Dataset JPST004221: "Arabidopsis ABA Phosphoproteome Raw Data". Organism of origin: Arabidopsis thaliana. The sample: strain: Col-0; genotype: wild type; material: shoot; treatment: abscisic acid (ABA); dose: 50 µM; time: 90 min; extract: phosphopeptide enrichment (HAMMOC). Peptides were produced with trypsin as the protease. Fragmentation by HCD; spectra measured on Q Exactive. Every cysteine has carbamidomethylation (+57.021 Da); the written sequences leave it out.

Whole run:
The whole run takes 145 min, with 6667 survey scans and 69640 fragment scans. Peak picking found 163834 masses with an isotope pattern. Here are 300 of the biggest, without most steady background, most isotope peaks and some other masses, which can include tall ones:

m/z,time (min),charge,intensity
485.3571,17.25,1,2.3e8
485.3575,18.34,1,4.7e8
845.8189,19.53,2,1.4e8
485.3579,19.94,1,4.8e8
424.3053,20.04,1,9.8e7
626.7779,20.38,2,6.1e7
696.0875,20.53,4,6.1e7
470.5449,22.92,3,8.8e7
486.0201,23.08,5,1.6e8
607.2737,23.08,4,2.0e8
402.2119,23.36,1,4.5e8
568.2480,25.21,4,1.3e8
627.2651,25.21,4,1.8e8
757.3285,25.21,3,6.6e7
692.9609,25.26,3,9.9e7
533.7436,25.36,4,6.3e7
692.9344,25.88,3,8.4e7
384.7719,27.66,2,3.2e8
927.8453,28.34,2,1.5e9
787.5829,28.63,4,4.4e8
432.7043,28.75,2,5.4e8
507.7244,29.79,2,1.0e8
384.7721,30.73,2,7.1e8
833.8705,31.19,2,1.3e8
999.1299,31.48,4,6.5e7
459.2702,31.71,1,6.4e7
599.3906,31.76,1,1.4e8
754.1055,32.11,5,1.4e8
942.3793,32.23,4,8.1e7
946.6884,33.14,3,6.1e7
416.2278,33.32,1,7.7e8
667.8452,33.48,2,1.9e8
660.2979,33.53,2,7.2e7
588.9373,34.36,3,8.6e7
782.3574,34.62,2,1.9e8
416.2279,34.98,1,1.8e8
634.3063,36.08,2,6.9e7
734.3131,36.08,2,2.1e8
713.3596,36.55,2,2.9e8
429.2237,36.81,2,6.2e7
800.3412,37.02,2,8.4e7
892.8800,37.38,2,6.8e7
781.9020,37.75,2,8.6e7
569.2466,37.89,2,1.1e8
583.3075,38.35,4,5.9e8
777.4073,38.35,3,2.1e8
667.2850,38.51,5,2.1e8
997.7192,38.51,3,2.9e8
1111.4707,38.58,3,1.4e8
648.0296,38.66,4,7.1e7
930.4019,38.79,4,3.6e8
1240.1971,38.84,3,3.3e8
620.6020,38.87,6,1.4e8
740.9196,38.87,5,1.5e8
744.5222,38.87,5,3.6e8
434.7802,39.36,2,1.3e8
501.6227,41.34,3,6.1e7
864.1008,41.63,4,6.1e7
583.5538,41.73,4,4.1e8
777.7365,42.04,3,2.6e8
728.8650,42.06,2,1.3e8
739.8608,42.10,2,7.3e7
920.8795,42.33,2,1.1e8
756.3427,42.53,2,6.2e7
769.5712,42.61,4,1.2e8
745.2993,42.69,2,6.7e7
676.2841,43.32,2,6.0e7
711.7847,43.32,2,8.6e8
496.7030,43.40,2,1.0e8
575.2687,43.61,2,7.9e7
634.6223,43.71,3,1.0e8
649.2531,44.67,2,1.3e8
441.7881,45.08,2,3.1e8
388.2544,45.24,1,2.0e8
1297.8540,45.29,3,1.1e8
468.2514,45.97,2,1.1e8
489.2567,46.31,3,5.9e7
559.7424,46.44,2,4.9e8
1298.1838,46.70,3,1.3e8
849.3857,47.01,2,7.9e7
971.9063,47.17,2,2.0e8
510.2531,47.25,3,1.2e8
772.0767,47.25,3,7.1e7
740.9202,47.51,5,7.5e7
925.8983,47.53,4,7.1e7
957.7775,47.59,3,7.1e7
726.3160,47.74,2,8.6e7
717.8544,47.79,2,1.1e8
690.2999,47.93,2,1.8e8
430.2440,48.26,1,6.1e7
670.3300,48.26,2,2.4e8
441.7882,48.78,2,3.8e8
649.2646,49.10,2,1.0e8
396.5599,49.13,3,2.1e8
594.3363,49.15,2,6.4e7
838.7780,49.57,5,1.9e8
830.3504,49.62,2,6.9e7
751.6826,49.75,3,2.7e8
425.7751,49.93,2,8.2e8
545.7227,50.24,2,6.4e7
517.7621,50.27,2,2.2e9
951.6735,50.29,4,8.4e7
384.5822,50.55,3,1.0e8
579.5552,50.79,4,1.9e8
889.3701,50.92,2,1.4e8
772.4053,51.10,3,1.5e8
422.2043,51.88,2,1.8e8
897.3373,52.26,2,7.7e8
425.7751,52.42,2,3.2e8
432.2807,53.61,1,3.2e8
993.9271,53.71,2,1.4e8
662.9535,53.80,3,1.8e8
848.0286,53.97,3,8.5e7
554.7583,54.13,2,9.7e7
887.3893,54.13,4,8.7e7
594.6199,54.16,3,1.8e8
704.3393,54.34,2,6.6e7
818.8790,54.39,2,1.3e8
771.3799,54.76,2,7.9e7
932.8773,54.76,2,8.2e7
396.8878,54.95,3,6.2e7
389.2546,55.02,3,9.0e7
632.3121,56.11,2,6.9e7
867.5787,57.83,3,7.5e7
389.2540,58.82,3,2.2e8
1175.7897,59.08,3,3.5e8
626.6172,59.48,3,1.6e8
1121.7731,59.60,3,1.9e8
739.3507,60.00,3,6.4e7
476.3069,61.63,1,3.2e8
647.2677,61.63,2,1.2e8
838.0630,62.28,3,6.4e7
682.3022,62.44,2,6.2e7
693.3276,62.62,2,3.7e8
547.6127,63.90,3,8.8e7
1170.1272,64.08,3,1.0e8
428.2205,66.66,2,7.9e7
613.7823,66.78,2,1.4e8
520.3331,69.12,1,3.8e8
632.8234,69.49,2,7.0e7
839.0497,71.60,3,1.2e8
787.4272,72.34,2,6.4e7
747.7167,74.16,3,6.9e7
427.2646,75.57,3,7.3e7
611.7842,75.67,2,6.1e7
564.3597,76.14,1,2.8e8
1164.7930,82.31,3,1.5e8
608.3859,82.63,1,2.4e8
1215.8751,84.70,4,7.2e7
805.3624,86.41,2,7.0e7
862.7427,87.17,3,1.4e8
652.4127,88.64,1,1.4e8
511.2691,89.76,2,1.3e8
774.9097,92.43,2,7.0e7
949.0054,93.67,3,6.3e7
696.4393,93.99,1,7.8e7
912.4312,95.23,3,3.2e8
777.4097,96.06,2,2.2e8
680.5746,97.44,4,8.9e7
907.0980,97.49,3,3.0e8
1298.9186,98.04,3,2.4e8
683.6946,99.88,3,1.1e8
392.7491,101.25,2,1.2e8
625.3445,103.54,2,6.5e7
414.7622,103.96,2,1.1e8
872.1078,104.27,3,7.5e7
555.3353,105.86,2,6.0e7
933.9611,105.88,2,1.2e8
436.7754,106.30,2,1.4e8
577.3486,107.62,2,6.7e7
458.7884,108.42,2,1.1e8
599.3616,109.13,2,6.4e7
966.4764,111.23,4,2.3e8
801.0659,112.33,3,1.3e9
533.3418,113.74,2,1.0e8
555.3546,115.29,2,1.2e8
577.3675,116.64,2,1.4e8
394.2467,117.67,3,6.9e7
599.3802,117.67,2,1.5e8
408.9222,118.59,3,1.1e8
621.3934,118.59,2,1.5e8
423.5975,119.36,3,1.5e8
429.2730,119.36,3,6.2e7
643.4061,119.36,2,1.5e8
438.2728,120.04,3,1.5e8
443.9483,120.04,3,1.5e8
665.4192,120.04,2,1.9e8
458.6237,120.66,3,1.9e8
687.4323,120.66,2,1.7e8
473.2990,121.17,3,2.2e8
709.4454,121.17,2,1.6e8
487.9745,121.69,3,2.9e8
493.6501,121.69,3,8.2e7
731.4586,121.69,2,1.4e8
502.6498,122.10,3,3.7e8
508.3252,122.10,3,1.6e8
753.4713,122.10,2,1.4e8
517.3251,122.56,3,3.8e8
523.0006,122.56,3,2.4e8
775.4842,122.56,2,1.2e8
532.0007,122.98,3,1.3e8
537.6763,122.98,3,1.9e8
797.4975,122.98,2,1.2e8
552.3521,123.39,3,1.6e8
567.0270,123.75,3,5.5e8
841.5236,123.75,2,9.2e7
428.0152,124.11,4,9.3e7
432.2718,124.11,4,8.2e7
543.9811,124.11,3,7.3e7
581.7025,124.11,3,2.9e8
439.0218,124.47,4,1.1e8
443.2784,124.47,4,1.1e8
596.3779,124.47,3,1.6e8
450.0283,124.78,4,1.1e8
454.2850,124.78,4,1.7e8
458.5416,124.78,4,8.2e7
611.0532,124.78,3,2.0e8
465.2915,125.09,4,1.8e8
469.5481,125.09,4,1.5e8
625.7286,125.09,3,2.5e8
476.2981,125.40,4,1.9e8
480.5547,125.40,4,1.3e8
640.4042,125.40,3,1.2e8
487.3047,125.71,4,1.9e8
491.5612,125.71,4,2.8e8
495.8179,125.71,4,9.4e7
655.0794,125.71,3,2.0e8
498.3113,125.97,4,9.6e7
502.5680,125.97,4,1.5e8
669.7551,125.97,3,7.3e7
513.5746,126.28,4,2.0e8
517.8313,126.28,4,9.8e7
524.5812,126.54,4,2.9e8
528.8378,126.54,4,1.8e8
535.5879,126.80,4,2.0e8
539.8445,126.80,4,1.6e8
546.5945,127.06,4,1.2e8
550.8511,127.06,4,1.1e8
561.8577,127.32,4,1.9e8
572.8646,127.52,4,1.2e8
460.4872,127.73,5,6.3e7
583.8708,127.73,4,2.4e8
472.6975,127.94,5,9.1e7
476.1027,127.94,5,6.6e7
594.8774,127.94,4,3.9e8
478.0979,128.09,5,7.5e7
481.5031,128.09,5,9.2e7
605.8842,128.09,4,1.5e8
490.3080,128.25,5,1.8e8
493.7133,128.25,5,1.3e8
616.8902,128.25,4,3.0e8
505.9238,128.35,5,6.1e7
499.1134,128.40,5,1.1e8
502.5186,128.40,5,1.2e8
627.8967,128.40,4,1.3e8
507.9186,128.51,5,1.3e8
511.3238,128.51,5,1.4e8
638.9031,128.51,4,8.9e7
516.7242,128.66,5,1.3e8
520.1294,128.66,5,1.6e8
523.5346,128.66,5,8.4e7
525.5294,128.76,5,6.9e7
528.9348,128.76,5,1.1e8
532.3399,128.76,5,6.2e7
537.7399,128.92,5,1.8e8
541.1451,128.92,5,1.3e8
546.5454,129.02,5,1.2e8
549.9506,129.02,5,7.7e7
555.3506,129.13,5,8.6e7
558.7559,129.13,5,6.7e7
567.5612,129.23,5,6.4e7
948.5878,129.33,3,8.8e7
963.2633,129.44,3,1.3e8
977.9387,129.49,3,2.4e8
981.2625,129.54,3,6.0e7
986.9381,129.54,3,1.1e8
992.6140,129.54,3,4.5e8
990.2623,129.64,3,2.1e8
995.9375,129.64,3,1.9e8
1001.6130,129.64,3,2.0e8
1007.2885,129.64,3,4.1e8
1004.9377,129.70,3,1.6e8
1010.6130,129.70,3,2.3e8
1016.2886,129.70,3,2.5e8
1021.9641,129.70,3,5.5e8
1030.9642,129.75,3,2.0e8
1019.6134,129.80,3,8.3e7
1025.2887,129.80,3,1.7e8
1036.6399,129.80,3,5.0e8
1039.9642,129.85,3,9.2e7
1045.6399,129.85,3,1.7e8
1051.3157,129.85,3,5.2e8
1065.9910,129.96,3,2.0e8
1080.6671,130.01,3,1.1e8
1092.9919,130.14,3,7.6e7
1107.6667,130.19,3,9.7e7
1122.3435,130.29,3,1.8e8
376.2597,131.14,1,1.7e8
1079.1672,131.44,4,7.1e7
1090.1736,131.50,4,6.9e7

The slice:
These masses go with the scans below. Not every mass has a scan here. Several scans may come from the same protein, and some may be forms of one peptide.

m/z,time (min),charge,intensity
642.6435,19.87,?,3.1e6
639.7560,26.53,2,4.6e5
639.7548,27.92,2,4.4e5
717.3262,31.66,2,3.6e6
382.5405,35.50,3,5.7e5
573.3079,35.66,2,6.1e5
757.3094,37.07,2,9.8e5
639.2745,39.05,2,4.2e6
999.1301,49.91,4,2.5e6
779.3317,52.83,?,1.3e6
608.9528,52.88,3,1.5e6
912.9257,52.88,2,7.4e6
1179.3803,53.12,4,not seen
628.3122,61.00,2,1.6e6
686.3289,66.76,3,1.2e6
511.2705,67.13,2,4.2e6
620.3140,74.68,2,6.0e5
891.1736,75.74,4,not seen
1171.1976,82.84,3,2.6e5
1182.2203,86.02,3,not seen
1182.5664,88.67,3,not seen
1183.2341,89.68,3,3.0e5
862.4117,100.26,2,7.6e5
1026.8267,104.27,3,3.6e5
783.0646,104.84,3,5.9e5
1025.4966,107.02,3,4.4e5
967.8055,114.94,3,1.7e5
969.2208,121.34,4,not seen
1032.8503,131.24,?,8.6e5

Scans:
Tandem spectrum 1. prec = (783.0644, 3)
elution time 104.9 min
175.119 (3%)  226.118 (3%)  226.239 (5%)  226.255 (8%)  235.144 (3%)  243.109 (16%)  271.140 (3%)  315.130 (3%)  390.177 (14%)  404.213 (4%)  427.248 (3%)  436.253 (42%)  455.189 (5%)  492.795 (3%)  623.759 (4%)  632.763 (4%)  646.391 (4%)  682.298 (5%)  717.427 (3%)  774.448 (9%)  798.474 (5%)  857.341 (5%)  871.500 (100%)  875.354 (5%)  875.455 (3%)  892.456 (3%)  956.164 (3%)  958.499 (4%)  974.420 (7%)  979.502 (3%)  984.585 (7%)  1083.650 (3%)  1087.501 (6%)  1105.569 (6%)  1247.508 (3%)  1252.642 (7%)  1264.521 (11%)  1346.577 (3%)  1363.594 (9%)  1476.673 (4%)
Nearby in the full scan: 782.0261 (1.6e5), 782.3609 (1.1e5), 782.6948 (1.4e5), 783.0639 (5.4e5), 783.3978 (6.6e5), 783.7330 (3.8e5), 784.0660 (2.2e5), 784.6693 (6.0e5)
Hits:
  NQFPGANDFGSEVIPGATSLGLR, 0.90
Source protein: Glucose-1-phosphate adenylyltransferase small subunit, chloroplastic (APS1, P55228)
Annotation: 175.12 y1; 226.12 int PGA; 243.11 b2; 390.18 b3; 427.25 y9-H2O++; 436.25 y9++; 455.19 int PGAND; 492.80 y10++; 646.39 y6; 717.43 y7; 774.45 y8; 871.50 y9; 979.50 y20++; 984.59 y10; 1083.65 y11; 1247.51 b12-NH3; 1264.52 b12; 1346.58 b13-NH3; 1363.59 b13; 1476.67 b14

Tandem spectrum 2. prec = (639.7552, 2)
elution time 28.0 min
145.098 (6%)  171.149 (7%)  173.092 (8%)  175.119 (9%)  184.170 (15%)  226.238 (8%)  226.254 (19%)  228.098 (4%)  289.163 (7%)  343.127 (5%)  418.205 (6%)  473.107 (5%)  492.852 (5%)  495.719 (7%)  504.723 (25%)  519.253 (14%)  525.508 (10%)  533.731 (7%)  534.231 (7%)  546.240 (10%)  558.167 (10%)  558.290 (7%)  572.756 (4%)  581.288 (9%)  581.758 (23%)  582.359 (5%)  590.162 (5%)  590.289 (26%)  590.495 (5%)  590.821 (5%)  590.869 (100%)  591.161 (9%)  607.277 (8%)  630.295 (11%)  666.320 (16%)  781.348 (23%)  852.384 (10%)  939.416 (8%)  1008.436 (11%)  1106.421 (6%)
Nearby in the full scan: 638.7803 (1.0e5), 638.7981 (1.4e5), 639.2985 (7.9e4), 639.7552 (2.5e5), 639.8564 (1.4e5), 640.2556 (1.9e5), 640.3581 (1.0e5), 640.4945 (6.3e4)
Hits:
  ATS(ph)SADFTENR, 0.90
  ATSS(ph)ADFTENR, 0.05
Same sequence; the site is what is uncertain.
Source protein: non-specific serine/threonine protein kinase (AT9943_LOCUS21169, A0A7G2FDB0) (or a close relative)
Annotation for the leading candidate: 145.10 a2; 173.09 b2; 175.12 y1; 289.16 y2; 418.21 y3; 504.72 y9-H3PO4++; 519.25 y4; 666.32 y5; 781.35 y6; 852.38 y7; 939.42 y8; 1008.44 y9-H3PO4; 1106.42 y9

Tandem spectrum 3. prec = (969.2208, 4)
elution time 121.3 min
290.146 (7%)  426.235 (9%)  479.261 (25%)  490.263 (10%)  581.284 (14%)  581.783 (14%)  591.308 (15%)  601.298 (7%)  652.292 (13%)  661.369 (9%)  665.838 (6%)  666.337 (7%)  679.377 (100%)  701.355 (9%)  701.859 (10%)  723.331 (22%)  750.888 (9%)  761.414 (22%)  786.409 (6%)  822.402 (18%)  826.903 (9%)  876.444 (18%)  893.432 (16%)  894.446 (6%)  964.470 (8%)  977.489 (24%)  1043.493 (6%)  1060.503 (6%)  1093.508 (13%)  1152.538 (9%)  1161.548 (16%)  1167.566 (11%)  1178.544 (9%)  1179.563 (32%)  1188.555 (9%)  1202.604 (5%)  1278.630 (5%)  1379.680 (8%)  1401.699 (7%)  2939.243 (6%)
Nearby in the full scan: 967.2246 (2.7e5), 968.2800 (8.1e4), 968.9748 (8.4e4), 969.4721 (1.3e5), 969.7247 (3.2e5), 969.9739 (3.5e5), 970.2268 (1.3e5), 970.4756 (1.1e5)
Hits: unknown

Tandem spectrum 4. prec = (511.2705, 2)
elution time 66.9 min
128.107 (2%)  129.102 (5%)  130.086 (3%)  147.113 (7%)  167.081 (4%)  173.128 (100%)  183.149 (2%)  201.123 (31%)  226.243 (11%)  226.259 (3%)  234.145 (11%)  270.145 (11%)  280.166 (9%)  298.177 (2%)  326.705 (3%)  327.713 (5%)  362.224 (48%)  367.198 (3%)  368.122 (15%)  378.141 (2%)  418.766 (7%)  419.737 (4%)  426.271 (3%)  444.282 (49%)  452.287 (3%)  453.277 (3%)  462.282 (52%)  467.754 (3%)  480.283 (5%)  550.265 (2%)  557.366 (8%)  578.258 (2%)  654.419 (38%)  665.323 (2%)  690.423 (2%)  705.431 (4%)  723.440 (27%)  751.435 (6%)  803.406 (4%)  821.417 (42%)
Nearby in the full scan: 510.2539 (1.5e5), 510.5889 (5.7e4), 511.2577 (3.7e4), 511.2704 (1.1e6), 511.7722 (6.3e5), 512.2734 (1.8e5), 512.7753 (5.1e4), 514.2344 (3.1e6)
Hits:
  SIS(ph)PLPLSK, 0.99
Source protein: non-specific serine/threonine protein kinase (AT9943_LOCUS21169, A0A7G2FDB0)
Annotation: 129.10 y1-H2O; 130.09 y1-NH3; 147.11 y1; 173.13 a2; 201.12 b2; 234.15 y2; 270.15 b3-H3PO4; 280.17 int PLS-H2O; 298.18 int PLS; 327.71 y6++; 362.22 y7-H3PO4++; 367.20 b4-H3PO4; 368.12 b3; 378.14 int IS(ph)P; 418.77 y8-H3PO4++; 426.27 y4-H2O; 444.28 y4; 462.28 precursor-H3PO4++; 467.75 y8++; 480.28 b5-H3PO4; 550.27 a5; 557.37 y5; 578.26 b5; 654.42 y6; 690.42 b7-H3PO4; 723.44 y7-H3PO4; 803.41 y7-H2O; 821.42 y7

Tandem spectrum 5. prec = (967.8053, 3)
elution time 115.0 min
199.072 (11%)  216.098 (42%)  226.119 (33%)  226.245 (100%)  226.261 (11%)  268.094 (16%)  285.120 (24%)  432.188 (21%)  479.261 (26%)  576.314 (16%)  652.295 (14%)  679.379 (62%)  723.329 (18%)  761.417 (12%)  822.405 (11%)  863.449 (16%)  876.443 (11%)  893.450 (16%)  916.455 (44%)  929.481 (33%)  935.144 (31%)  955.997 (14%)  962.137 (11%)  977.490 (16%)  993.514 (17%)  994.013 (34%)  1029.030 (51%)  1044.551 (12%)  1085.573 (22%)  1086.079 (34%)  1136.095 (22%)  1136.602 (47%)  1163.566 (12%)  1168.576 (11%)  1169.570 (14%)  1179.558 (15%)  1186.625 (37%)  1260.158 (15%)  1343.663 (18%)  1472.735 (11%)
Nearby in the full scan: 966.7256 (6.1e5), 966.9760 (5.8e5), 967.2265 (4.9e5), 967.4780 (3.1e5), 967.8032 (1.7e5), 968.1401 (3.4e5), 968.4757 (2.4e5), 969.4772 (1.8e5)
Hits:
  SQS(ph)FTTLAEALTVEDLAKPENPFNAK, 0.90
Source protein: Protein OXIDATIVE STRESS 3 LIKE 3 (O3L3, Q29PZ2)
Annotation: 199.07 b2-NH3; 216.10 b2; 285.12 b3-H3PO4; 432.19 b4-H3PO4; 479.26 y4; 576.31 y5; 916.46 y8; 935.14 precursor-H3PO4+++; 962.14 precursor-NH3+++; 993.51 y18++; 994.01 y18++ 13C; 1029.03 y19++; 1044.55 y9; 1085.57 y20++; 1086.08 y20++ 13C; 1136.10 y21++; 1136.60 y21++ 13C; 1186.63 y22++; 1260.16 y23++; 1343.66 y24++; 1472.74 y13

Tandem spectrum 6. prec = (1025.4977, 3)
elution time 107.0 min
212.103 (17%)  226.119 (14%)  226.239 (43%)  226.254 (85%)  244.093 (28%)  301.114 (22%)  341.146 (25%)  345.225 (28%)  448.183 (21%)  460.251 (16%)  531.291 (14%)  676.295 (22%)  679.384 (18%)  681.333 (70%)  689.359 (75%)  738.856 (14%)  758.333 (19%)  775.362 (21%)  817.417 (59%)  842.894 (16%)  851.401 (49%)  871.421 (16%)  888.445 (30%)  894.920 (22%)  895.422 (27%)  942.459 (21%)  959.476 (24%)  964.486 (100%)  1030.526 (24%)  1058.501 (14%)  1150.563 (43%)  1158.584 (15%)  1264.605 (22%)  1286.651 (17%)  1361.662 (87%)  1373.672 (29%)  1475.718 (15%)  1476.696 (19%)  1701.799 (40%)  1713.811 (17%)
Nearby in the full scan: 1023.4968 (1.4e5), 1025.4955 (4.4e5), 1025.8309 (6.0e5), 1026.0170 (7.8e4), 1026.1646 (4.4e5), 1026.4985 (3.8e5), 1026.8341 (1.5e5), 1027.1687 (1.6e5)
Hits:
  NEGFVEVLAAQQSPENPNWFQGTADAVR, 0.99
Source protein: Glucose-1-phosphate adenylyltransferase small subunit, chloroplastic (APS1, P55228)
Annotation: 212.10 int NP; 244.09 b2; 301.11 b3; 341.15 int PEN; 345.23 y3; 448.18 b4; 460.25 y4; 531.29 y5; 676.30 b6; 681.33 y12++; 689.36 y7; 758.33 b7-NH3; 775.36 b7; 817.42 y8; 842.89 y15-NH3++; 851.40 y15++; 871.42 b8-NH3; 888.45 b8; 894.92 y16++; 895.42 y16++ 13C; 942.46 b9-NH3; 959.48 b9; 964.49 y9; 1030.53 b10; 1058.50 y19++; 1150.56 y10; 1158.58 b11; 1264.61 y11; 1286.65 b12; 1361.66 y12; 1373.67 b13; 1475.72 y13; 1701.80 y15; 1713.81 b16

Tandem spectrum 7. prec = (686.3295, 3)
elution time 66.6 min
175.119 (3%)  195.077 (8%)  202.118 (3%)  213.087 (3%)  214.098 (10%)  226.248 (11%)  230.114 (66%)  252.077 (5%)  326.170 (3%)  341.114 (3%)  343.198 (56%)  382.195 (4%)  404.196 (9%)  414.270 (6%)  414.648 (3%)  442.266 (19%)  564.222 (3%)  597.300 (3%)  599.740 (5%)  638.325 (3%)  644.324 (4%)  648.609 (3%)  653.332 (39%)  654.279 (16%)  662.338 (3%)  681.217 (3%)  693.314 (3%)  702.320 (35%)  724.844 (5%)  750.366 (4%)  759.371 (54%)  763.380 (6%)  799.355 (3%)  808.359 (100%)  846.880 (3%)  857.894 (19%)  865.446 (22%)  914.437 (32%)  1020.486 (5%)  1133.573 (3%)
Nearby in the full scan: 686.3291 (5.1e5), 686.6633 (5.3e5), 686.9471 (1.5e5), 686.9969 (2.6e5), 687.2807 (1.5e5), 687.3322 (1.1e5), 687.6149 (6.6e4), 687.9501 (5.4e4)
Hits:
  TQLVPDPTTRPSS(ph)SSFTR, 0.35
  TQLVPDPTTRPS(ph)SSSFTR, 0.30
  TQLVPDPTT(ph)RPSSSSFTR, 0.10
  TQLVPDPT(ph)TRPSSSSFTR, 0.05
  none of these, 0.20
Same sequence; the site is what is uncertain.
Source protein: non-specific serine/threonine protein kinase (AT9943_LOCUS21169, A0A7G2FDB0), if the peptide is right
Annotation for the leading candidate: 175.12 y1; 202.12 a2; 213.09 b2-NH3; 230.11 b2; 326.17 b3-NH3; 343.20 b3; 414.27 a4; 442.27 b4; 597.30 y5; 653.33 y12-H3PO4++; 693.31 y12-H2O++; 702.32 y12++; 759.37 y14-H3PO4++; 799.36 y14-H2O++; 808.36 y14++; 857.89 y15++; 865.45 y16-H3PO4++; 914.44 y16++

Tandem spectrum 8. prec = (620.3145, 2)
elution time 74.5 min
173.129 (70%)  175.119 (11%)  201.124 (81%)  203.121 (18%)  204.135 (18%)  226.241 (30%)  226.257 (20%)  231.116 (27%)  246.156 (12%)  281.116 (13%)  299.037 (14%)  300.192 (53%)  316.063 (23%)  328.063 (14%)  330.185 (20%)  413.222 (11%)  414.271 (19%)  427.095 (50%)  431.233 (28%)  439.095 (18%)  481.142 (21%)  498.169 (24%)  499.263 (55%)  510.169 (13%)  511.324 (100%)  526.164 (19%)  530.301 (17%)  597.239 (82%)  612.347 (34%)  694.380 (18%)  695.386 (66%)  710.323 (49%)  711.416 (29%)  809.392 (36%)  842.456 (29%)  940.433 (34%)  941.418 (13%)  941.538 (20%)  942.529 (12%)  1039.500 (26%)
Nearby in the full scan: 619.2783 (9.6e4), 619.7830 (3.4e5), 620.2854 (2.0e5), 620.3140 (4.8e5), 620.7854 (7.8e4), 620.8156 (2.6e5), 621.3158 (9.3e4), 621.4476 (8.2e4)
Hits:
  TVVMVLPSS(ph)AR, 0.60
  TVVMVLPS(ph)SAR, 0.35
Same sequence; the site is what is uncertain.
Source protein: non-specific serine/threonine protein kinase (AT9943_LOCUS21169, A0A7G2FDB0)
Annotation for the leading candidate: 173.13 a2; 175.12 y1; 201.12 b2; 203.12 int VM-CO; 231.12 int VM; 246.16 y2; 300.19 b3; 330.19 int VVM; 413.22 b4-H2O; 431.23 b4; 499.26 y5-H3PO4; 530.30 b5; 597.24 y5; 612.35 y6-H3PO4; 710.32 y6; 711.42 y7-H3PO4; 809.39 y7; 842.46 y8-H3PO4; 940.43 y8; 1039.50 y9

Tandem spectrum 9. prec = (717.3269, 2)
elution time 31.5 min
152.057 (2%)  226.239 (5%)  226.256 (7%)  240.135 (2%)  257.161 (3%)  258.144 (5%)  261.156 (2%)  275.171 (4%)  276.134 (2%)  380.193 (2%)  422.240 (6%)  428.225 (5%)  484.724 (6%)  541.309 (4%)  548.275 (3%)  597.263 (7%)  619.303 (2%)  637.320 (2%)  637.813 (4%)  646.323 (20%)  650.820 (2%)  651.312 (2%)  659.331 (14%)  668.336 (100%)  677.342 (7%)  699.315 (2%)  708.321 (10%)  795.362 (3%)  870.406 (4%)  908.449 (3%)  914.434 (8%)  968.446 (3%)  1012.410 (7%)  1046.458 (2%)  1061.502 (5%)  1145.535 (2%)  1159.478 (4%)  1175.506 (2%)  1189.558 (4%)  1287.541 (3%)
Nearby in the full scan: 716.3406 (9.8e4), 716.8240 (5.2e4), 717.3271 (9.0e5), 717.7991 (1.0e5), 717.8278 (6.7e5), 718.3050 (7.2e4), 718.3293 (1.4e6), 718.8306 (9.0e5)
Hits:
  RTTS(ph)LGSNDFQK, 0.65
  RTT(ph)SLGSNDFQK, 0.15
  RT(ph)TSLGSNDFQK, 0.15
Same sequence; the site is what is uncertain.
Source protein: non-specific serine/threonine protein kinase (AT9943_LOCUS21169, A0A7G2FDB0)
Annotation for the leading candidate: 257.16 y2-H2O; 258.14 y2-NH3; 275.17 y2; 276.13 int FQ; 422.24 y3; 428.23 b4-H3PO4; 541.31 b5-H3PO4; 651.31 y5; 668.34 precursor-H3PO4++; 708.32 precursor-H2O++; 795.36 y7; 908.45 y8; 914.43 b9-H3PO4; 1012.41 b9; 1061.50 b10-H3PO4; 1159.48 b10; 1189.56 b11-H3PO4; 1287.54 b11

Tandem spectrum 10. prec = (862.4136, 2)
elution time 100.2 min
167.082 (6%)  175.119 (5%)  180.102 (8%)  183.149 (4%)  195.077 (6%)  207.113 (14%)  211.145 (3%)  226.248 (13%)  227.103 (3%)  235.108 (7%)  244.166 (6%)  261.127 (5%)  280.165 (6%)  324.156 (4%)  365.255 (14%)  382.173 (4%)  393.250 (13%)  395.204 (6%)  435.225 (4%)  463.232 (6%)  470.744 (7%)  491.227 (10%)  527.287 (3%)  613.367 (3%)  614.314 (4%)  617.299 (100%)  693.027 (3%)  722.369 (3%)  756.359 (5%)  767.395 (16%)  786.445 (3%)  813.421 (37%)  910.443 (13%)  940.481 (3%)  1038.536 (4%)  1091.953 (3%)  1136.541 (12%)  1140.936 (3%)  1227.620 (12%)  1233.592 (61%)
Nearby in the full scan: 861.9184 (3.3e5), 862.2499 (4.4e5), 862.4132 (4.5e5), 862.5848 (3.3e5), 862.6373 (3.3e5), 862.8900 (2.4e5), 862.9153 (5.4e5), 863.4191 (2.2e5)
Hits:
  LS(ph)PLPPEPVGFDYGR, 0.99
Source protein: Secretory carrier-associated membrane protein 3 (SCAMP3, Q9M5P2)
Annotation: 175.12 y1; 183.15 int PL-CO; 211.15 int PL; 227.10 int PE; 280.17 b3-H3PO4; 324.16 int PPE; 393.25 b4-H3PO4; 395.20 y3; 463.23 a4; 491.23 b4; 617.30 y11++; 722.37 y13++; 813.42 precursor-H3PO4++; 910.44 y8; 1136.54 y10; 1233.59 y11

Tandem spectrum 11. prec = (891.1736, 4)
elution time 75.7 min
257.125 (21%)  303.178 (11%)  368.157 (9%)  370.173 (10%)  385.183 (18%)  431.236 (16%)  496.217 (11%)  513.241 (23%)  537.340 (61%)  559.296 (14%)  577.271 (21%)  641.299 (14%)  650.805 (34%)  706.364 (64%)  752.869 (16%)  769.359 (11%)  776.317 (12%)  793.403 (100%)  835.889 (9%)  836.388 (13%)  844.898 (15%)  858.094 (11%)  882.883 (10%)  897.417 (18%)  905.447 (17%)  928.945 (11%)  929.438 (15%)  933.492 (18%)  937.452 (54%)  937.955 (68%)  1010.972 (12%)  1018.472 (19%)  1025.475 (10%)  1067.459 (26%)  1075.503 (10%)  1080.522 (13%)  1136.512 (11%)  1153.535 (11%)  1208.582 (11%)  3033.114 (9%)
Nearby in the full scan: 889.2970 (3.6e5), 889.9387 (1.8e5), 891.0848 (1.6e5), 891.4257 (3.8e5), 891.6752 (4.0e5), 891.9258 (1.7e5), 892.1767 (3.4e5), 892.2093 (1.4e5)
Hits:
  QQQQQQQQQFLQM(ox)PGQSPQAQM(ox)NIFQQQR, 0.99
Source protein: Transcriptional corepressor SEUSS (SEU, Q8W234)
Annotation: 257.13 b2; 303.18 y2; 368.16 b3-NH3; 370.17 int PGQS; 385.18 b3; 431.24 y3; 496.22 b4-NH3; 513.24 b4; 559.30 y4; 641.30 b5; 706.36 y5; 752.87 y12++; 769.36 b6; 897.42 b7; 905.45 y16-CH4SO++; 928.95 y16-NH3++; 933.49 y7; 937.45 y16++; 937.96 y16++ 13C; 1010.97 y17++; 1025.48 b8; 1080.52 y8; 1136.51 b9-NH3; 1153.54 b9; 1208.58 y9

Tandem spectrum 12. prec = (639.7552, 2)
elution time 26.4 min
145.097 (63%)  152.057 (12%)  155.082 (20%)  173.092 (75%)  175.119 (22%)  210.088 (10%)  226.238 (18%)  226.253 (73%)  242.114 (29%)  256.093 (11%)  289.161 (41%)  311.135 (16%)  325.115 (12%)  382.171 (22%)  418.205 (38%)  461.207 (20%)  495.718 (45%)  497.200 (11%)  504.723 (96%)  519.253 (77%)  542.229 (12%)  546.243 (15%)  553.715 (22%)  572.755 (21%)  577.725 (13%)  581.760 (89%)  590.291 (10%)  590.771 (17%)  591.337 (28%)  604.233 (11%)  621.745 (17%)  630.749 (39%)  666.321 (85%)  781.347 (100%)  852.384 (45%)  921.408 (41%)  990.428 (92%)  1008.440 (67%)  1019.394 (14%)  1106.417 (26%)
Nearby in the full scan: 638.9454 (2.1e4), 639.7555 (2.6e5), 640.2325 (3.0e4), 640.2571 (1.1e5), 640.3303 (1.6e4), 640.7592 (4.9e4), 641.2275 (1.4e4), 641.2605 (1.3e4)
Same precursor as scan 2, but 2 min earlier. A modification may sit on another residue here, which would move the fragments between the two sites. Recurring here: scan 2's y1, y2, y3, y4, y5, y6, y7 and y9.
Hits:
  ATSS(ph)ADFTENR, 0.99
Source protein: non-specific serine/threonine protein kinase (AT9943_LOCUS21169, A0A7G2FDB0) (or a close relative)
Annotation: 145.10 a2; 155.08 b2-H2O; 173.09 b2; 175.12 y1; 242.11 b3-H2O; 289.16 y2; 382.17 y6-H2O++; 418.21 y3; 461.21 y8-H3PO4++; 504.72 y9-H3PO4++; 519.25 y4; 553.72 y9++; 590.77 precursor-H3PO4++; 604.23 y10++; 630.75 precursor-H2O++; 666.32 y5; 781.35 y6; 852.38 y7; 921.41 y8-H3PO4; 1008.44 y9-H3PO4; 1019.39 y8; 1106.42 y9

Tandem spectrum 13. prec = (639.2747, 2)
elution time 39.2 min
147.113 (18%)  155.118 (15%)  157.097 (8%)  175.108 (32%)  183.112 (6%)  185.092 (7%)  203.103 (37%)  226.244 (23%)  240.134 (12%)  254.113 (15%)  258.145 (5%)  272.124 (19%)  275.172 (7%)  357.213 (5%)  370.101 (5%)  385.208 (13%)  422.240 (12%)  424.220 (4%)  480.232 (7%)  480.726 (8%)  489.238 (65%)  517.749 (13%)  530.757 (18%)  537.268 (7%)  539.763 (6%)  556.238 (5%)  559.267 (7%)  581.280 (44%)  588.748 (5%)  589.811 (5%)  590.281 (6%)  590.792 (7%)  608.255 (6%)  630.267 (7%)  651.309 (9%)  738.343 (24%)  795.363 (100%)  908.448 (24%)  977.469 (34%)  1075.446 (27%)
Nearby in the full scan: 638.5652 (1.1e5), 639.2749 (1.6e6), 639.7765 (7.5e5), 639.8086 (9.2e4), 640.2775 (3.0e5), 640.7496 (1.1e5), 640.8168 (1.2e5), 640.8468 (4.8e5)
Hits:
  TTS(ph)LGSNDFQK, 0.99
Source protein: non-specific serine/threonine protein kinase (AT9943_LOCUS21169, A0A7G2FDB0)
Annotation: 147.11 y1; 175.11 a2; 185.09 b2-H2O; 203.10 b2; 258.15 y2-NH3; 272.12 b3-H3PO4; 275.17 y2; 370.10 b3; 385.21 b4-H3PO4; 422.24 y3; 489.24 y9-H3PO4++; 537.27 y4; 539.76 y10-H3PO4++; 588.75 y10++; 590.28 precursor-H3PO4++; 630.27 precursor-H2O++; 651.31 y5; 738.34 y6; 795.36 y7; 908.45 y8; 977.47 y9-H3PO4; 1075.45 y9

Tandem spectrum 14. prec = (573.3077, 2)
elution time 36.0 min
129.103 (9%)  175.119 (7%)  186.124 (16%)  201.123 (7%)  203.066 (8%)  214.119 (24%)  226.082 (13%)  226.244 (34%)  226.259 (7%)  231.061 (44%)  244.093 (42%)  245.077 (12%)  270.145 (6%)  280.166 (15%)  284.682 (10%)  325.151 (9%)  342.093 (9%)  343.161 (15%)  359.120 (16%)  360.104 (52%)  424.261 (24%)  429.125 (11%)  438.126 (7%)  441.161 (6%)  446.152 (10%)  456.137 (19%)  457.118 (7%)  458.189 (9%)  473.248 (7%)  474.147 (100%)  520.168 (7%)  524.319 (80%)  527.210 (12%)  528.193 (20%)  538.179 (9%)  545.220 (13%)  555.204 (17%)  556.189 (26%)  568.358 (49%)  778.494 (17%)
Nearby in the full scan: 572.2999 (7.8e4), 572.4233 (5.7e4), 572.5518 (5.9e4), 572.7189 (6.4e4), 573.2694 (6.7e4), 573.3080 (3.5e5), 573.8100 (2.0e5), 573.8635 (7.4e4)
Hits:
  SIS(ph)PLPPAKR, 0.90
Source protein: non-specific serine/threonine protein kinase (AT9943_LOCUS21169, A0A7G2FDB0)
Annotation: 175.12 y1; 201.12 b2; 270.15 b3-H3PO4; 284.68 y5++; 424.26 y8-H3PO4++; 473.25 y8++; 524.32 precursor-H3PO4++; 568.36 y5; 778.49 y7

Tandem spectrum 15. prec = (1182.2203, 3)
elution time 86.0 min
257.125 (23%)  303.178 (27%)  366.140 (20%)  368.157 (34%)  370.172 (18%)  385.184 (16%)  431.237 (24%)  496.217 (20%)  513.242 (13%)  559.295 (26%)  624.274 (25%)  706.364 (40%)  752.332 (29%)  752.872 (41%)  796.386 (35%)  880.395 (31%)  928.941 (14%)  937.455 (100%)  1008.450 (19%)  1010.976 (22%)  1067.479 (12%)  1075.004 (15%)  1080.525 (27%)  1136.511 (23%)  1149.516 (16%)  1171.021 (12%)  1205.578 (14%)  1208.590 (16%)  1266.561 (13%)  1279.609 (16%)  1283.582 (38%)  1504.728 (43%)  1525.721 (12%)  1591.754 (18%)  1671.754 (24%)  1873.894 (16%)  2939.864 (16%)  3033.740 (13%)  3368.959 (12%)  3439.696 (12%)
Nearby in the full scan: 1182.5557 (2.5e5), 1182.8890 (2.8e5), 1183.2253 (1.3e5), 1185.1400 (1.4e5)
Compared with scan 11, the neutral mass is about 17.03 Da lighter. Shared peaks include scan 11's y3, y4, y5, y8, y9, y12++, y16++ and y17++. Shifted by that mass: scan 11's b3 to 368.16, b4 to 496.22, b5 to 624.27, b6 to 752.33, b7 to 880.40.
Hits:
  (pyro)-QQQQQQQQQFLQM(ox)PGQSPQAQM(ox)NIFQQQR, 0.99
Source protein: Transcriptional corepressor SEUSS (SEU, Q8W234)
Annotation: 257.13 int QQ; 303.18 y2; 368.16 b3; 370.17 int PGQS; 385.18 int QQQ; 431.24 y3; 496.22 b4; 513.24 int QQQQ; 559.30 y4; 624.27 b5; 706.36 y5; 752.33 b6; 752.87 y12++; 796.39 y13++; 880.40 b7; 928.94 y16-NH3++; 937.46 y16++; 1008.45 b8; 1010.98 y17++; 1075.00 y18++; 1080.53 y8; 1136.51 b9; 1208.59 y9; 1266.56 b10-NH3; 1279.61 y10; 1283.58 b10; 1504.73 y12; 1591.75 y13; 1671.75 b13; 1873.89 y16

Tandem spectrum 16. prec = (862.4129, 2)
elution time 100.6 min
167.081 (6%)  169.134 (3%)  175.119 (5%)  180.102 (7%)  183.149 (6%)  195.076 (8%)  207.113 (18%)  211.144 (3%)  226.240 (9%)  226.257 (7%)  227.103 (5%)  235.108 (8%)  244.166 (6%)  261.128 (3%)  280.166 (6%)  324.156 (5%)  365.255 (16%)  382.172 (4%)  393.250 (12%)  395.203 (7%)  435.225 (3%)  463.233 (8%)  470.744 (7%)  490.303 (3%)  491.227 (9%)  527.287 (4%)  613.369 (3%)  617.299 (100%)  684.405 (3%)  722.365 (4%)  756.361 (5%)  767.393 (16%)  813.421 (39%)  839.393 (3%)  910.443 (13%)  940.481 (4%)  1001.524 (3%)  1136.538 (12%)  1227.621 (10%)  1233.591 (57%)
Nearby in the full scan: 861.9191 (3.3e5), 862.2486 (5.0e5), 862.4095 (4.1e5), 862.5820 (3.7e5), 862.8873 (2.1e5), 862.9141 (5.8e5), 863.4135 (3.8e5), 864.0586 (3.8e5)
The same precursor as scan 10 and at about the same time. The peaks in common include that scan's b4, y1, y3, y8, y10, y11, y11++ and y13++.
Hits:
  LS(ph)PLPPEPVGFDYGR, 0.99
Source protein: Secretory carrier-associated membrane protein 3 (SCAMP3, Q9M5P2)
Annotation: 175.12 y1; 183.15 int PL-CO; 211.14 int PL; 227.10 int PE; 280.17 b3-H3PO4; 324.16 int PPE; 393.25 b4-H3PO4; 395.20 y3; 463.23 a4; 490.30 b5-H3PO4; 491.23 b4; 617.30 y11++; 722.37 y13++; 813.42 precursor-H3PO4++; 910.44 y8; 1136.54 y10; 1233.59 y11

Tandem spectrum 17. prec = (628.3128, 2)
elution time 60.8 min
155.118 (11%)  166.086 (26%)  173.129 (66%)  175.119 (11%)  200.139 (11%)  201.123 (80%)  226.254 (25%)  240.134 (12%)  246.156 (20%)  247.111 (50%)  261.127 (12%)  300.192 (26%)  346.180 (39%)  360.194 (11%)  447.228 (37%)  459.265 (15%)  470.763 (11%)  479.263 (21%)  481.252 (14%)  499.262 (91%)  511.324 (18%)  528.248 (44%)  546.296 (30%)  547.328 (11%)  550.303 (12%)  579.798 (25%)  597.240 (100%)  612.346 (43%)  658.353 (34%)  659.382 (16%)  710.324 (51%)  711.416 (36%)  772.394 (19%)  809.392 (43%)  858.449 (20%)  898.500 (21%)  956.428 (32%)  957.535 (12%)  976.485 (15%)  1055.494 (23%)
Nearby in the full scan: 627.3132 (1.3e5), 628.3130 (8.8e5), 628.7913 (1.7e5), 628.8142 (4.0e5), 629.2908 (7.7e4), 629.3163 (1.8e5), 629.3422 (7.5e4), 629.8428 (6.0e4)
Hits:
  TVVM(ox)VLPSS(ph)AR, 0.70
  TVVM(ox)VLPS(ph)SAR, 0.30
Same sequence; the site is what is uncertain.
Source protein: non-specific serine/threonine protein kinase (AT9943_LOCUS21169, A0A7G2FDB0)
Annotation for the leading candidate: 173.13 a2; 175.12 y1; 201.12 b2; 246.16 y2; 247.11 int VM(ox); 300.19 b3; 346.18 int VVM(ox); 360.19 int M(ox)VL; 447.23 b4; 459.27 int VM(ox)VL; 479.26 y9-H3PO4++; 499.26 y5-H3PO4; 528.25 y9++; 546.30 b5; 597.24 y5; 612.35 y6-H3PO4; 659.38 b6; 710.32 y6; 711.42 y7-H3PO4; 809.39 y7; 858.45 y8-H3PO4; 956.43 y8; 1055.49 y9

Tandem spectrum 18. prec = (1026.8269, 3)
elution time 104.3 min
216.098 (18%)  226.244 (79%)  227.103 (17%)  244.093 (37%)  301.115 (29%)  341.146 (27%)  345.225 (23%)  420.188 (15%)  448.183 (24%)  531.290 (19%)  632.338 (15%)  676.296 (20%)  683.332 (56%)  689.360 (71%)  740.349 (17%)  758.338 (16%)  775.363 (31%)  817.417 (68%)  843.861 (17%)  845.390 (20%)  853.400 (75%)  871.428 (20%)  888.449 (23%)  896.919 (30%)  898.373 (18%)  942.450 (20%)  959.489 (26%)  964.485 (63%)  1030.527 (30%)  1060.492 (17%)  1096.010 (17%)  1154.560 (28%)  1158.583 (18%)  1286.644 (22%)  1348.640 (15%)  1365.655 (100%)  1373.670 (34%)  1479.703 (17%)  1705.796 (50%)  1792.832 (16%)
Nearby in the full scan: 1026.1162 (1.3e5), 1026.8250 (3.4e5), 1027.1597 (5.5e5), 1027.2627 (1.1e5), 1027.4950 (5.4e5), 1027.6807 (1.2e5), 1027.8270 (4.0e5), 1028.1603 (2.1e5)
Against scan 6, the neutral mass is about 3.99 Da heavier. Shared peaks include scan 6's b11, b12, b13, y3, y5, y7, y8 and y9. Moved by the same mass, divided by the ion's charge: that scan's y10 to 1154.56, y12 to 1365.66, y12++ to 683.33, y13 to 1479.70, y15 to 1705.80.
Hits:
  NEGFVEVLAAQQSPENPNW(kyn)FQGTADAVR, 0.90
Source protein: Glucose-1-phosphate adenylyltransferase small subunit, chloroplastic (APS1, P55228)
Annotation: 216.10 a2; 227.10 int PE; 244.09 b2; 301.12 b3; 341.15 int PEN; 345.23 y3; 420.19 a4; 448.18 b4; 531.29 y5; 632.34 y6; 676.30 b6; 683.33 y12++; 689.36 y7; 740.35 y13++; 758.34 b7-NH3; 775.36 b7; 817.42 y8; 853.40 y15++; 871.43 b8-NH3; 888.45 b8; 896.92 y16++; 959.49 b9; 964.49 y9; 1030.53 b10; 1060.49 y19++; 1096.01 y20++; 1154.56 y10; 1158.58 b11; 1286.64 b12; 1348.64 y12-NH3; 1365.66 y12; 1373.67 b13; 1479.70 y13; 1705.80 y15; 1792.83 y16

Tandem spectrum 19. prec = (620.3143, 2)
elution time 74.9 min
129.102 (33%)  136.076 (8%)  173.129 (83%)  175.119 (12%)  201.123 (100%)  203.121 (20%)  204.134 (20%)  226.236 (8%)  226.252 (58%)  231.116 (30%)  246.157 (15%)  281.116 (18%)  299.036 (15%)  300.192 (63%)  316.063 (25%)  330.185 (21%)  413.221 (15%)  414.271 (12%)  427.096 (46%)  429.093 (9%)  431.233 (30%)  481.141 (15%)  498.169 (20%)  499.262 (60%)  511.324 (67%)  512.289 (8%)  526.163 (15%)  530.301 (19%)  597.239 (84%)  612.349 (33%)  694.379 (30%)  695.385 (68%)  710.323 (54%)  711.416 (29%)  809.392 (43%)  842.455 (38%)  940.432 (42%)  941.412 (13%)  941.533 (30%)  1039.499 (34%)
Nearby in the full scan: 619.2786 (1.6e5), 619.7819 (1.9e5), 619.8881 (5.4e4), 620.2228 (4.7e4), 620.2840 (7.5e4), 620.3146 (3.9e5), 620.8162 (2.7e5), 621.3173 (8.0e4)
Hits:
  TVVMVLPSS(ph)AR, 0.70
  TVVMVLPS(ph)SAR, 0.25
Same sequence; the site is what is uncertain.
Source protein: non-specific serine/threonine protein kinase (AT9943_LOCUS21169, A0A7G2FDB0)
Annotation for the leading candidate: 173.13 a2; 175.12 y1; 201.12 b2; 203.12 int VM-CO; 231.12 int VM; 246.16 y2; 300.19 b3; 330.19 int VVM; 413.22 b4-H2O; 431.23 b4; 499.26 y5-H3PO4; 512.29 b5-H2O; 530.30 b5; 597.24 y5; 612.35 y6-H3PO4; 710.32 y6; 711.42 y7-H3PO4; 809.39 y7; 842.46 y8-H3PO4; 940.43 y8; 1039.50 y9

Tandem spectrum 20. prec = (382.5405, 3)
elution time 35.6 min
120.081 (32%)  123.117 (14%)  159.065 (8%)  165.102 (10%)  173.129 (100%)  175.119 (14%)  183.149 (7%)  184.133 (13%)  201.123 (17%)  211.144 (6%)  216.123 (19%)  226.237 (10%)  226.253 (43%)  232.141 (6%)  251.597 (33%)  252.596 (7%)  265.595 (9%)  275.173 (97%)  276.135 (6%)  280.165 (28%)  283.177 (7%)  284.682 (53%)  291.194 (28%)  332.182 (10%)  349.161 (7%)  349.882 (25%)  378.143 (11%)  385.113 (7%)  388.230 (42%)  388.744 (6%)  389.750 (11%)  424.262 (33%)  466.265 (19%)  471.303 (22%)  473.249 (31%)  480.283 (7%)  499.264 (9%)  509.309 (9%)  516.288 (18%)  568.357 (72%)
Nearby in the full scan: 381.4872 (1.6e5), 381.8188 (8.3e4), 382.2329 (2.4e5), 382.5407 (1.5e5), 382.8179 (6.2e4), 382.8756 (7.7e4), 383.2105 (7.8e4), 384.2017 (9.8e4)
The same neutral mass as scan 14, at another charge and at about the same time. Recurring here: that scan's b2, y1, y5, y5++ and y8++.
Hits:
  SIS(ph)PLPPAKR, 0.99
Source protein: non-specific serine/threonine protein kinase (AT9943_LOCUS21169, A0A7G2FDB0)
Annotation: 173.13 a2; 175.12 y1; 183.15 int PL-CO; 201.12 b2; 211.14 int PL; 284.68 y5++; 349.88 precursor-H3PO4+++; 378.14 int IS(ph)P; 389.75 y7++; 424.26 y8-H3PO4++; 471.30 y4; 473.25 y8++; 480.28 b5-H3PO4; 568.36 y5

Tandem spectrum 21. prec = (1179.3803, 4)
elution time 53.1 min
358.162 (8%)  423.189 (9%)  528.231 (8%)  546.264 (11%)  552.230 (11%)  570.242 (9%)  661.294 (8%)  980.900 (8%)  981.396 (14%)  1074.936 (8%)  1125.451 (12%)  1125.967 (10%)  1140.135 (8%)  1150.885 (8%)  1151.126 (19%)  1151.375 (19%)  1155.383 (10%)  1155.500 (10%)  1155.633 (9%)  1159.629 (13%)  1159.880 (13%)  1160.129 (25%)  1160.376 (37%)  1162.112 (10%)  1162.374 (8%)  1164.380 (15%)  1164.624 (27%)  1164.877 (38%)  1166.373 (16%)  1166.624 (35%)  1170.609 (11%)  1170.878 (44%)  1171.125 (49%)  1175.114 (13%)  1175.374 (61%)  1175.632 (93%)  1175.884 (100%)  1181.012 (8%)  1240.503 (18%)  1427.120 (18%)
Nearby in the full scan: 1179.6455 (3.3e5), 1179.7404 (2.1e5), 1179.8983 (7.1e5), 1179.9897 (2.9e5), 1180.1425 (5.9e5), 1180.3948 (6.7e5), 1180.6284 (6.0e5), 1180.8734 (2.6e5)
Hits: not identified

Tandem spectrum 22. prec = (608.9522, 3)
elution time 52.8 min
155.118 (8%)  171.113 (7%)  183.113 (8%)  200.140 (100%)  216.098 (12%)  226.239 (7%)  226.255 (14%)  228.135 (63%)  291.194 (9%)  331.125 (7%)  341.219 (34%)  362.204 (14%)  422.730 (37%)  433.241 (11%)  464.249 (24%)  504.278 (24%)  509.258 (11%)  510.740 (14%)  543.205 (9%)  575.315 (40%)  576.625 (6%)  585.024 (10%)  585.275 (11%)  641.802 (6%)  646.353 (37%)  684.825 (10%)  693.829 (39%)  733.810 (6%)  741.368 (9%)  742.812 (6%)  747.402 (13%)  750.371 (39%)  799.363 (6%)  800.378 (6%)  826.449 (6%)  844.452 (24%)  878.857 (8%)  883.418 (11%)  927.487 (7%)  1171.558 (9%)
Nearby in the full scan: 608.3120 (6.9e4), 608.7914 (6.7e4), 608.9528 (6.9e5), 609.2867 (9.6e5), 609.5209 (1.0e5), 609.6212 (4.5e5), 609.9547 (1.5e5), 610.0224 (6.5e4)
Hits:
  NLISQDET(ph)PTAAAASQK, 0.99
Source protein: non-specific serine/threonine protein kinase (AT9943_LOCUS21169, A0A7G2FDB0)
Annotation: 200.14 a2; 216.10 int SQ; 228.14 b2; 331.13 int SQD; 341.22 b3; 362.20 y3; 422.73 y9++; 433.24 y4; 464.25 y10-H3PO4++; 504.28 y5; 575.32 y6; 646.35 y7; 693.83 y14-H3PO4++; 733.81 y14-H2O++; 742.81 y14++; 747.40 y8; 750.37 y15-H3PO4++; 799.36 y15++; 800.38 b7; 826.45 y9-H2O; 844.45 y9; 883.42 b8-H3PO4; 927.49 y10-H3PO4; 1171.56 y12-H3PO4

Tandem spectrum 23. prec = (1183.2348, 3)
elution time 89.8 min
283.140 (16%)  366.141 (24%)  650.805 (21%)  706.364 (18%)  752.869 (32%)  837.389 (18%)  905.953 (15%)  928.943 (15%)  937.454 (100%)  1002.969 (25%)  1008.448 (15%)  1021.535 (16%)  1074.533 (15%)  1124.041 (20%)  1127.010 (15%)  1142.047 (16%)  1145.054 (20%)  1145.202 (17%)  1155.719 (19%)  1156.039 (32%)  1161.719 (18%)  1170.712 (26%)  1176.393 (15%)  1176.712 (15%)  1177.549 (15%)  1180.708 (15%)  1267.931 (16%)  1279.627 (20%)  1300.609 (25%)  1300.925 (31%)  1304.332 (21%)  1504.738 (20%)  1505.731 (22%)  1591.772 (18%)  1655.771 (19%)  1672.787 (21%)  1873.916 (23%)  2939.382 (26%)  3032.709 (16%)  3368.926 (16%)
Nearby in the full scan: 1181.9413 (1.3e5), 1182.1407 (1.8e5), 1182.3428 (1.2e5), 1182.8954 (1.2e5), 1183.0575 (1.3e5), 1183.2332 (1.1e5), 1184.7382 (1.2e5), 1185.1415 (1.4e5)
Hits:
  QQQQQQQQQFLQMPGQSPQAQM(ox)NIFQQQR isolated at M+2, 0.90
Source protein: Transcriptional corepressor SEUSS (SEU, Q8W234)
Annotation: 283.14 int PGQ; 706.36 y5; 752.87 y12++; 928.94 y16-NH3++; 937.45 y16++; 1002.97 y17++; 1008.45 b8-NH3; 1279.63 y10; 1300.61 b10; 1504.74 y12; 1505.73 y12 13C; 1591.77 y13; 1655.77 b13-NH3; 1672.79 b13; 1873.92 y16

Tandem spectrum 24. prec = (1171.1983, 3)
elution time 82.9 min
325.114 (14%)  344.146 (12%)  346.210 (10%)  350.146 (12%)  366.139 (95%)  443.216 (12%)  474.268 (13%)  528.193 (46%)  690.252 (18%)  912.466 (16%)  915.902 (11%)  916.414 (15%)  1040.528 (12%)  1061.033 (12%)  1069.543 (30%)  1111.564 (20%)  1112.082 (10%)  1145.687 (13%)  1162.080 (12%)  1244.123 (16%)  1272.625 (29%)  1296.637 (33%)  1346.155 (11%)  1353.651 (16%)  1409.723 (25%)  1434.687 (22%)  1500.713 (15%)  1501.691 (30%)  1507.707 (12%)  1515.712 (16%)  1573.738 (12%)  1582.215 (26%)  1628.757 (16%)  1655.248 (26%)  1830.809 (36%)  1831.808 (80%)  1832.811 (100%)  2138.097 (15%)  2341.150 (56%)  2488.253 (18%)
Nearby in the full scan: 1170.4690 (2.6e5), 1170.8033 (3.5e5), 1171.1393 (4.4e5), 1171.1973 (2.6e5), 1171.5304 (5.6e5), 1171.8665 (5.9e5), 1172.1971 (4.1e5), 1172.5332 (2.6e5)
Hits: no peptide assigned

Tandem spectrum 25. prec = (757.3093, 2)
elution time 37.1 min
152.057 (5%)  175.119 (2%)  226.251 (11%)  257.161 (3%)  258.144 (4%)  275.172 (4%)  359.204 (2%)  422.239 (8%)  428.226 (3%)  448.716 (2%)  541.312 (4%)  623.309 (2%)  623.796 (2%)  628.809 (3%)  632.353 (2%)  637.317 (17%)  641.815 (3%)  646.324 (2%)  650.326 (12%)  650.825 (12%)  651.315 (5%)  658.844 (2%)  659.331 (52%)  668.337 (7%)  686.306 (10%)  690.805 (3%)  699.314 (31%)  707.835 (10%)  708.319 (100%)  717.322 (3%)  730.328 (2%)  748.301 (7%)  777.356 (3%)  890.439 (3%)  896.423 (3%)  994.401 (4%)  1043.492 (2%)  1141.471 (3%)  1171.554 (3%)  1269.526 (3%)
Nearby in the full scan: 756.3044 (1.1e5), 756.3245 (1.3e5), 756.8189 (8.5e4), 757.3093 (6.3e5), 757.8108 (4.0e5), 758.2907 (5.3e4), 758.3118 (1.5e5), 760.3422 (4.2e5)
Against scan 13, this peptide measures about 236.07 Da heavier. Shared peaks include scan 13's y2, y3 and y5.
Hits:
  RTTS(ph)LGS(ph)NDFQK, 0.95
Source protein: non-specific serine/threonine protein kinase (AT9943_LOCUS21169, A0A7G2FDB0)
Annotation: 257.16 y2-H2O; 258.14 y2-NH3; 275.17 y2; 359.20 b3; 422.24 y3; 428.23 b4-H3PO4; 541.31 b5-H3PO4; 651.32 y5; 708.32 precursor-H3PO4++; 748.30 precursor-H2O++; 777.36 y7-H3PO4; 890.44 y8-H3PO4; 994.40 b9-H3PO4; 1141.47 b10-H3PO4; 1269.53 b11-H3PO4

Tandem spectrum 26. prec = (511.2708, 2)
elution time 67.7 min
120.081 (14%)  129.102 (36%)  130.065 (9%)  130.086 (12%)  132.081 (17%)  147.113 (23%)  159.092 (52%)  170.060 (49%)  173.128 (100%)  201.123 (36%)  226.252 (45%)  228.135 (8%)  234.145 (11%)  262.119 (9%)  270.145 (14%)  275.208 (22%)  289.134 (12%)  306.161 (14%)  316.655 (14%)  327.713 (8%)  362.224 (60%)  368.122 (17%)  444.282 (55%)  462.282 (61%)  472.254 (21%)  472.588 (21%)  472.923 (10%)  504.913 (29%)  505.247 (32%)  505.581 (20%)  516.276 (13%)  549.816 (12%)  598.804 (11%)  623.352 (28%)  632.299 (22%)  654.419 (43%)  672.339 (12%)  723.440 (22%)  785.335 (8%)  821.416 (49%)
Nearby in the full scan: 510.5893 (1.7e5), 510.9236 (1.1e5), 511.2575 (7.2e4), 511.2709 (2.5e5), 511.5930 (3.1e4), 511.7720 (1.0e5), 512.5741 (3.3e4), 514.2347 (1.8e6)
The same precursor as scan 4. Shared peaks include that scan's b2, b3, y1, y2, y4, y6, y6++ and y7.
Hits:
  SIS(ph)PLPLSK, 0.99
Source protein: non-specific serine/threonine protein kinase (AT9943_LOCUS21169, A0A7G2FDB0)
Annotation: 129.10 y1-H2O; 130.09 y1-NH3; 147.11 y1; 173.13 a2; 201.12 b2; 234.15 y2; 270.15 b3-H3PO4; 327.71 y6++; 362.22 y7-H3PO4++; 368.12 b3; 444.28 y4; 462.28 precursor-H3PO4++; 654.42 y6; 723.44 y7-H3PO4; 821.42 y7

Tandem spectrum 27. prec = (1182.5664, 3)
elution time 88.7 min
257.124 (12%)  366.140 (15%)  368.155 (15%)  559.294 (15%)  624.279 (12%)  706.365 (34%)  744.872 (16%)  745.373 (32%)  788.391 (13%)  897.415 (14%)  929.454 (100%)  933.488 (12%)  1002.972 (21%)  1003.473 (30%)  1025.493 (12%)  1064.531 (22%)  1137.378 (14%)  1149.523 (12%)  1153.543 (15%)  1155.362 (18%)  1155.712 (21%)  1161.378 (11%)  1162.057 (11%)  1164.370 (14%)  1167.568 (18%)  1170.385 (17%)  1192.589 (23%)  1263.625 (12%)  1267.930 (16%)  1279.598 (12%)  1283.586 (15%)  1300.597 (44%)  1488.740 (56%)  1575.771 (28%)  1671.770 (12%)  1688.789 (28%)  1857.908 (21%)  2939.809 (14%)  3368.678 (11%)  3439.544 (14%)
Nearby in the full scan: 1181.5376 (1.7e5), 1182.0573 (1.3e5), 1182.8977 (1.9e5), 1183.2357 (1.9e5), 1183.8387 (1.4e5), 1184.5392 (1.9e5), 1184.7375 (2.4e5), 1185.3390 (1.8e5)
Relative to scan 11, the neutral mass is about 15.99 Da lighter. Shared peaks include that scan's b2, b7, b9, y4, y5 and y7. Moved by the same mass, divided by the ion's charge: scan 11's y8 to 1064.53, y9 to 1192.59, y12++ to 744.87, y16++ to 929.45, y17++ to 1002.97.
Hits:
  QQQQQQQQQFLQM(ox)PGQSPQAQMNIFQQQR, 0.99
Source protein: Transcriptional corepressor SEUSS (SEU, Q8W234)
Annotation: 257.12 b2; 368.16 b3-NH3; 559.29 y4; 624.28 b5-NH3; 706.37 y5; 744.87 y12++; 788.39 y13++; 897.42 b7; 929.45 y16++; 933.49 y7; 1002.97 y17++; 1003.47 y17++ 13C; 1064.53 y8; 1153.54 b9; 1192.59 y9; 1263.63 y10; 1283.59 b10-NH3; 1300.60 b10; 1488.74 y12; 1575.77 y13; 1671.77 b13-NH3; 1688.79 b13; 1857.91 y16

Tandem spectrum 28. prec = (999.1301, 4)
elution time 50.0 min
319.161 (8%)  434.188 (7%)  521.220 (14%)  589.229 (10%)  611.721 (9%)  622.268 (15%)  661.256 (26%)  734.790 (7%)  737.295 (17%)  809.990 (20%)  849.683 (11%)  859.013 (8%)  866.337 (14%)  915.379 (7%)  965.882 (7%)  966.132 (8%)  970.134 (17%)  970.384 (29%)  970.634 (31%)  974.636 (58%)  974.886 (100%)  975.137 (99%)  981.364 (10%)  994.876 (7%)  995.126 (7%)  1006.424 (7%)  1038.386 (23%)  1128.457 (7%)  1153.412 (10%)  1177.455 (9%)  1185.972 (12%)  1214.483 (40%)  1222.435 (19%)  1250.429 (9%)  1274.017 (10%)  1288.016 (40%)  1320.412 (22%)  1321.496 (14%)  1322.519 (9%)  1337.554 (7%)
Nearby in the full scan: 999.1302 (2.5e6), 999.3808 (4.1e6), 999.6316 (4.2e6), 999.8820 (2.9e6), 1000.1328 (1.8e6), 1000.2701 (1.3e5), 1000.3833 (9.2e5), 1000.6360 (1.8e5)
Hits:
  ADDQENHEHTPITAHEADEDDGFVS(ph)DGDEDTSDDGK, 0.90
Source protein: Glucosidase 2 subunit beta (PSL4, Q9FM96)
Annotation: 319.16 y3; 434.19 y4; 521.22 y5; 589.23 b10++; 611.72 y12-H3PO4++; 622.27 y6; 661.26 y13-H3PO4++; 734.79 y14-H3PO4++; 737.30 y7; 809.99 b22+++; 859.01 b23+++; 866.34 y8; 974.64 precursor-H3PO4++++; 974.89 precursor-H3PO4++++ 13C; 975.14 precursor-H3PO4++++ 13C2; 981.36 y9; 994.88 precursor-NH3++++; 995.13 precursor-NH3++++ 13C; 1006.42 b18++; 1038.39 y10; 1128.46 b20++; 1153.41 y11; 1177.46 b10; 1185.97 b21++; 1214.48 b22++; 1222.44 y12-H3PO4; 1288.02 b23++; 1320.41 y12; 1321.50 y13-H3PO4; 1337.55 b24++

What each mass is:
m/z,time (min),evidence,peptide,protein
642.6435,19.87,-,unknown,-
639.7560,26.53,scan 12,ATSS(ph)ADFTENR,non-specific serine/threonine protein kinase (A0A7G2FDB0) (or a close relative)
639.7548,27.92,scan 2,ATS(ph)SADFTENR (site uncertain),non-specific serine/threonine protein kinase (A0A7G2FDB0) (or a close relative)
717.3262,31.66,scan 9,RTTS(ph)LGSNDFQK (site uncertain),non-specific serine/threonine protein kinase (A0A7G2FDB0)
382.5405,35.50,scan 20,SIS(ph)PLPPAKR,non-specific serine/threonine protein kinase (A0A7G2FDB0)
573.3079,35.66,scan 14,SIS(ph)PLPPAKR,non-specific serine/threonine protein kinase (A0A7G2FDB0)
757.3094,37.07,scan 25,RTTS(ph)LGS(ph)NDFQK,non-specific serine/threonine protein kinase (A0A7G2FDB0)
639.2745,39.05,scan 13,TTS(ph)LGSNDFQK,non-specific serine/threonine protein kinase (A0A7G2FDB0)
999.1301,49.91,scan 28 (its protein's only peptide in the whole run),ADDQENHEHTPITAHEADEDDGFVS(ph)DGDEDTSDDGK,PSL4 (rests on one peptide)
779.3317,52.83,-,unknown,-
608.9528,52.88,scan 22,NLISQDET(ph)PTAAAASQK,non-specific serine/threonine protein kinase (A0A7G2FDB0)
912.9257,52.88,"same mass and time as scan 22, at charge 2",NLISQDET(ph)PTAAAASQK,non-specific serine/threonine protein kinase (A0A7G2FDB0)
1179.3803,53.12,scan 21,unknown,-
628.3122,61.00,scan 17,TVVM(ox)VLPSS(ph)AR (site uncertain),non-specific serine/threonine protein kinase (A0A7G2FDB0)
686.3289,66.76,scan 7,TQLVPDPTTRPSS(ph)SSFTR (only a guess),"non-specific serine/threonine protein kinase (A0A7G2FDB0), if the peptide is right"
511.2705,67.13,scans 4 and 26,SIS(ph)PLPLSK,non-specific serine/threonine protein kinase (A0A7G2FDB0)
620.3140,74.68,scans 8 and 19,TVVMVLPSS(ph)AR (site uncertain),non-specific serine/threonine protein kinase (A0A7G2FDB0)
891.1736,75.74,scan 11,QQQQQQQQQFLQM(ox)PGQSPQAQM(ox)NIFQQQR,SEU
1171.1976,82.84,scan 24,unknown,-
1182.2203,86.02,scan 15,(pyro)-QQQQQQQQQFLQM(ox)PGQSPQAQM(ox)NIFQQQR,SEU
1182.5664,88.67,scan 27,QQQQQQQQQFLQM(ox)PGQSPQAQMNIFQQQR,SEU
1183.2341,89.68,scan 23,QQQQQQQQQFLQMPGQSPQAQM(ox)NIFQQQR isolated at M+2,SEU
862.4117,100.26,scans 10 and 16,LS(ph)PLPPEPVGFDYGR,SCAMP3
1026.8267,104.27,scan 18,NEGFVEVLAAQQSPENPNW(kyn)FQGTADAVR,APS1
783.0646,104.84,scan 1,NQFPGANDFGSEVIPGATSLGLR,APS1
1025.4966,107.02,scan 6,NEGFVEVLAAQQSPENPNWFQGTADAVR,APS1
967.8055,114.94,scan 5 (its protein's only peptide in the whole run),SQS(ph)FTTLAEALTVEDLAKPENPFNAK,O3L3 (rests on one peptide)
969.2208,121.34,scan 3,unknown,-
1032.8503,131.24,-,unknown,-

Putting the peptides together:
- Scans 1, 6 and 18: 2 peptides of Glucose-1-phosphate adenylyltransferase small subunit, chloroplastic (APS1, P55228). These scans cover residues 167-194 and 315-337 of its 520 residues.
- Scans 2, 4, 8, 9, 12, 13, 14, 17, 19, 20, 22, 25 and 26: 7 peptides of non-specific serine/threonine protein kinase (AT9943_LOCUS21169, A0A7G2FDB0). These scans cover residues 410-420, 1255-1266, 1287-1296, 1308-1316, 1438-1448 and 1631-1647 of its 1665 residues. 1 of the peptides could also come from a close relative. Scan 7 may belong here too.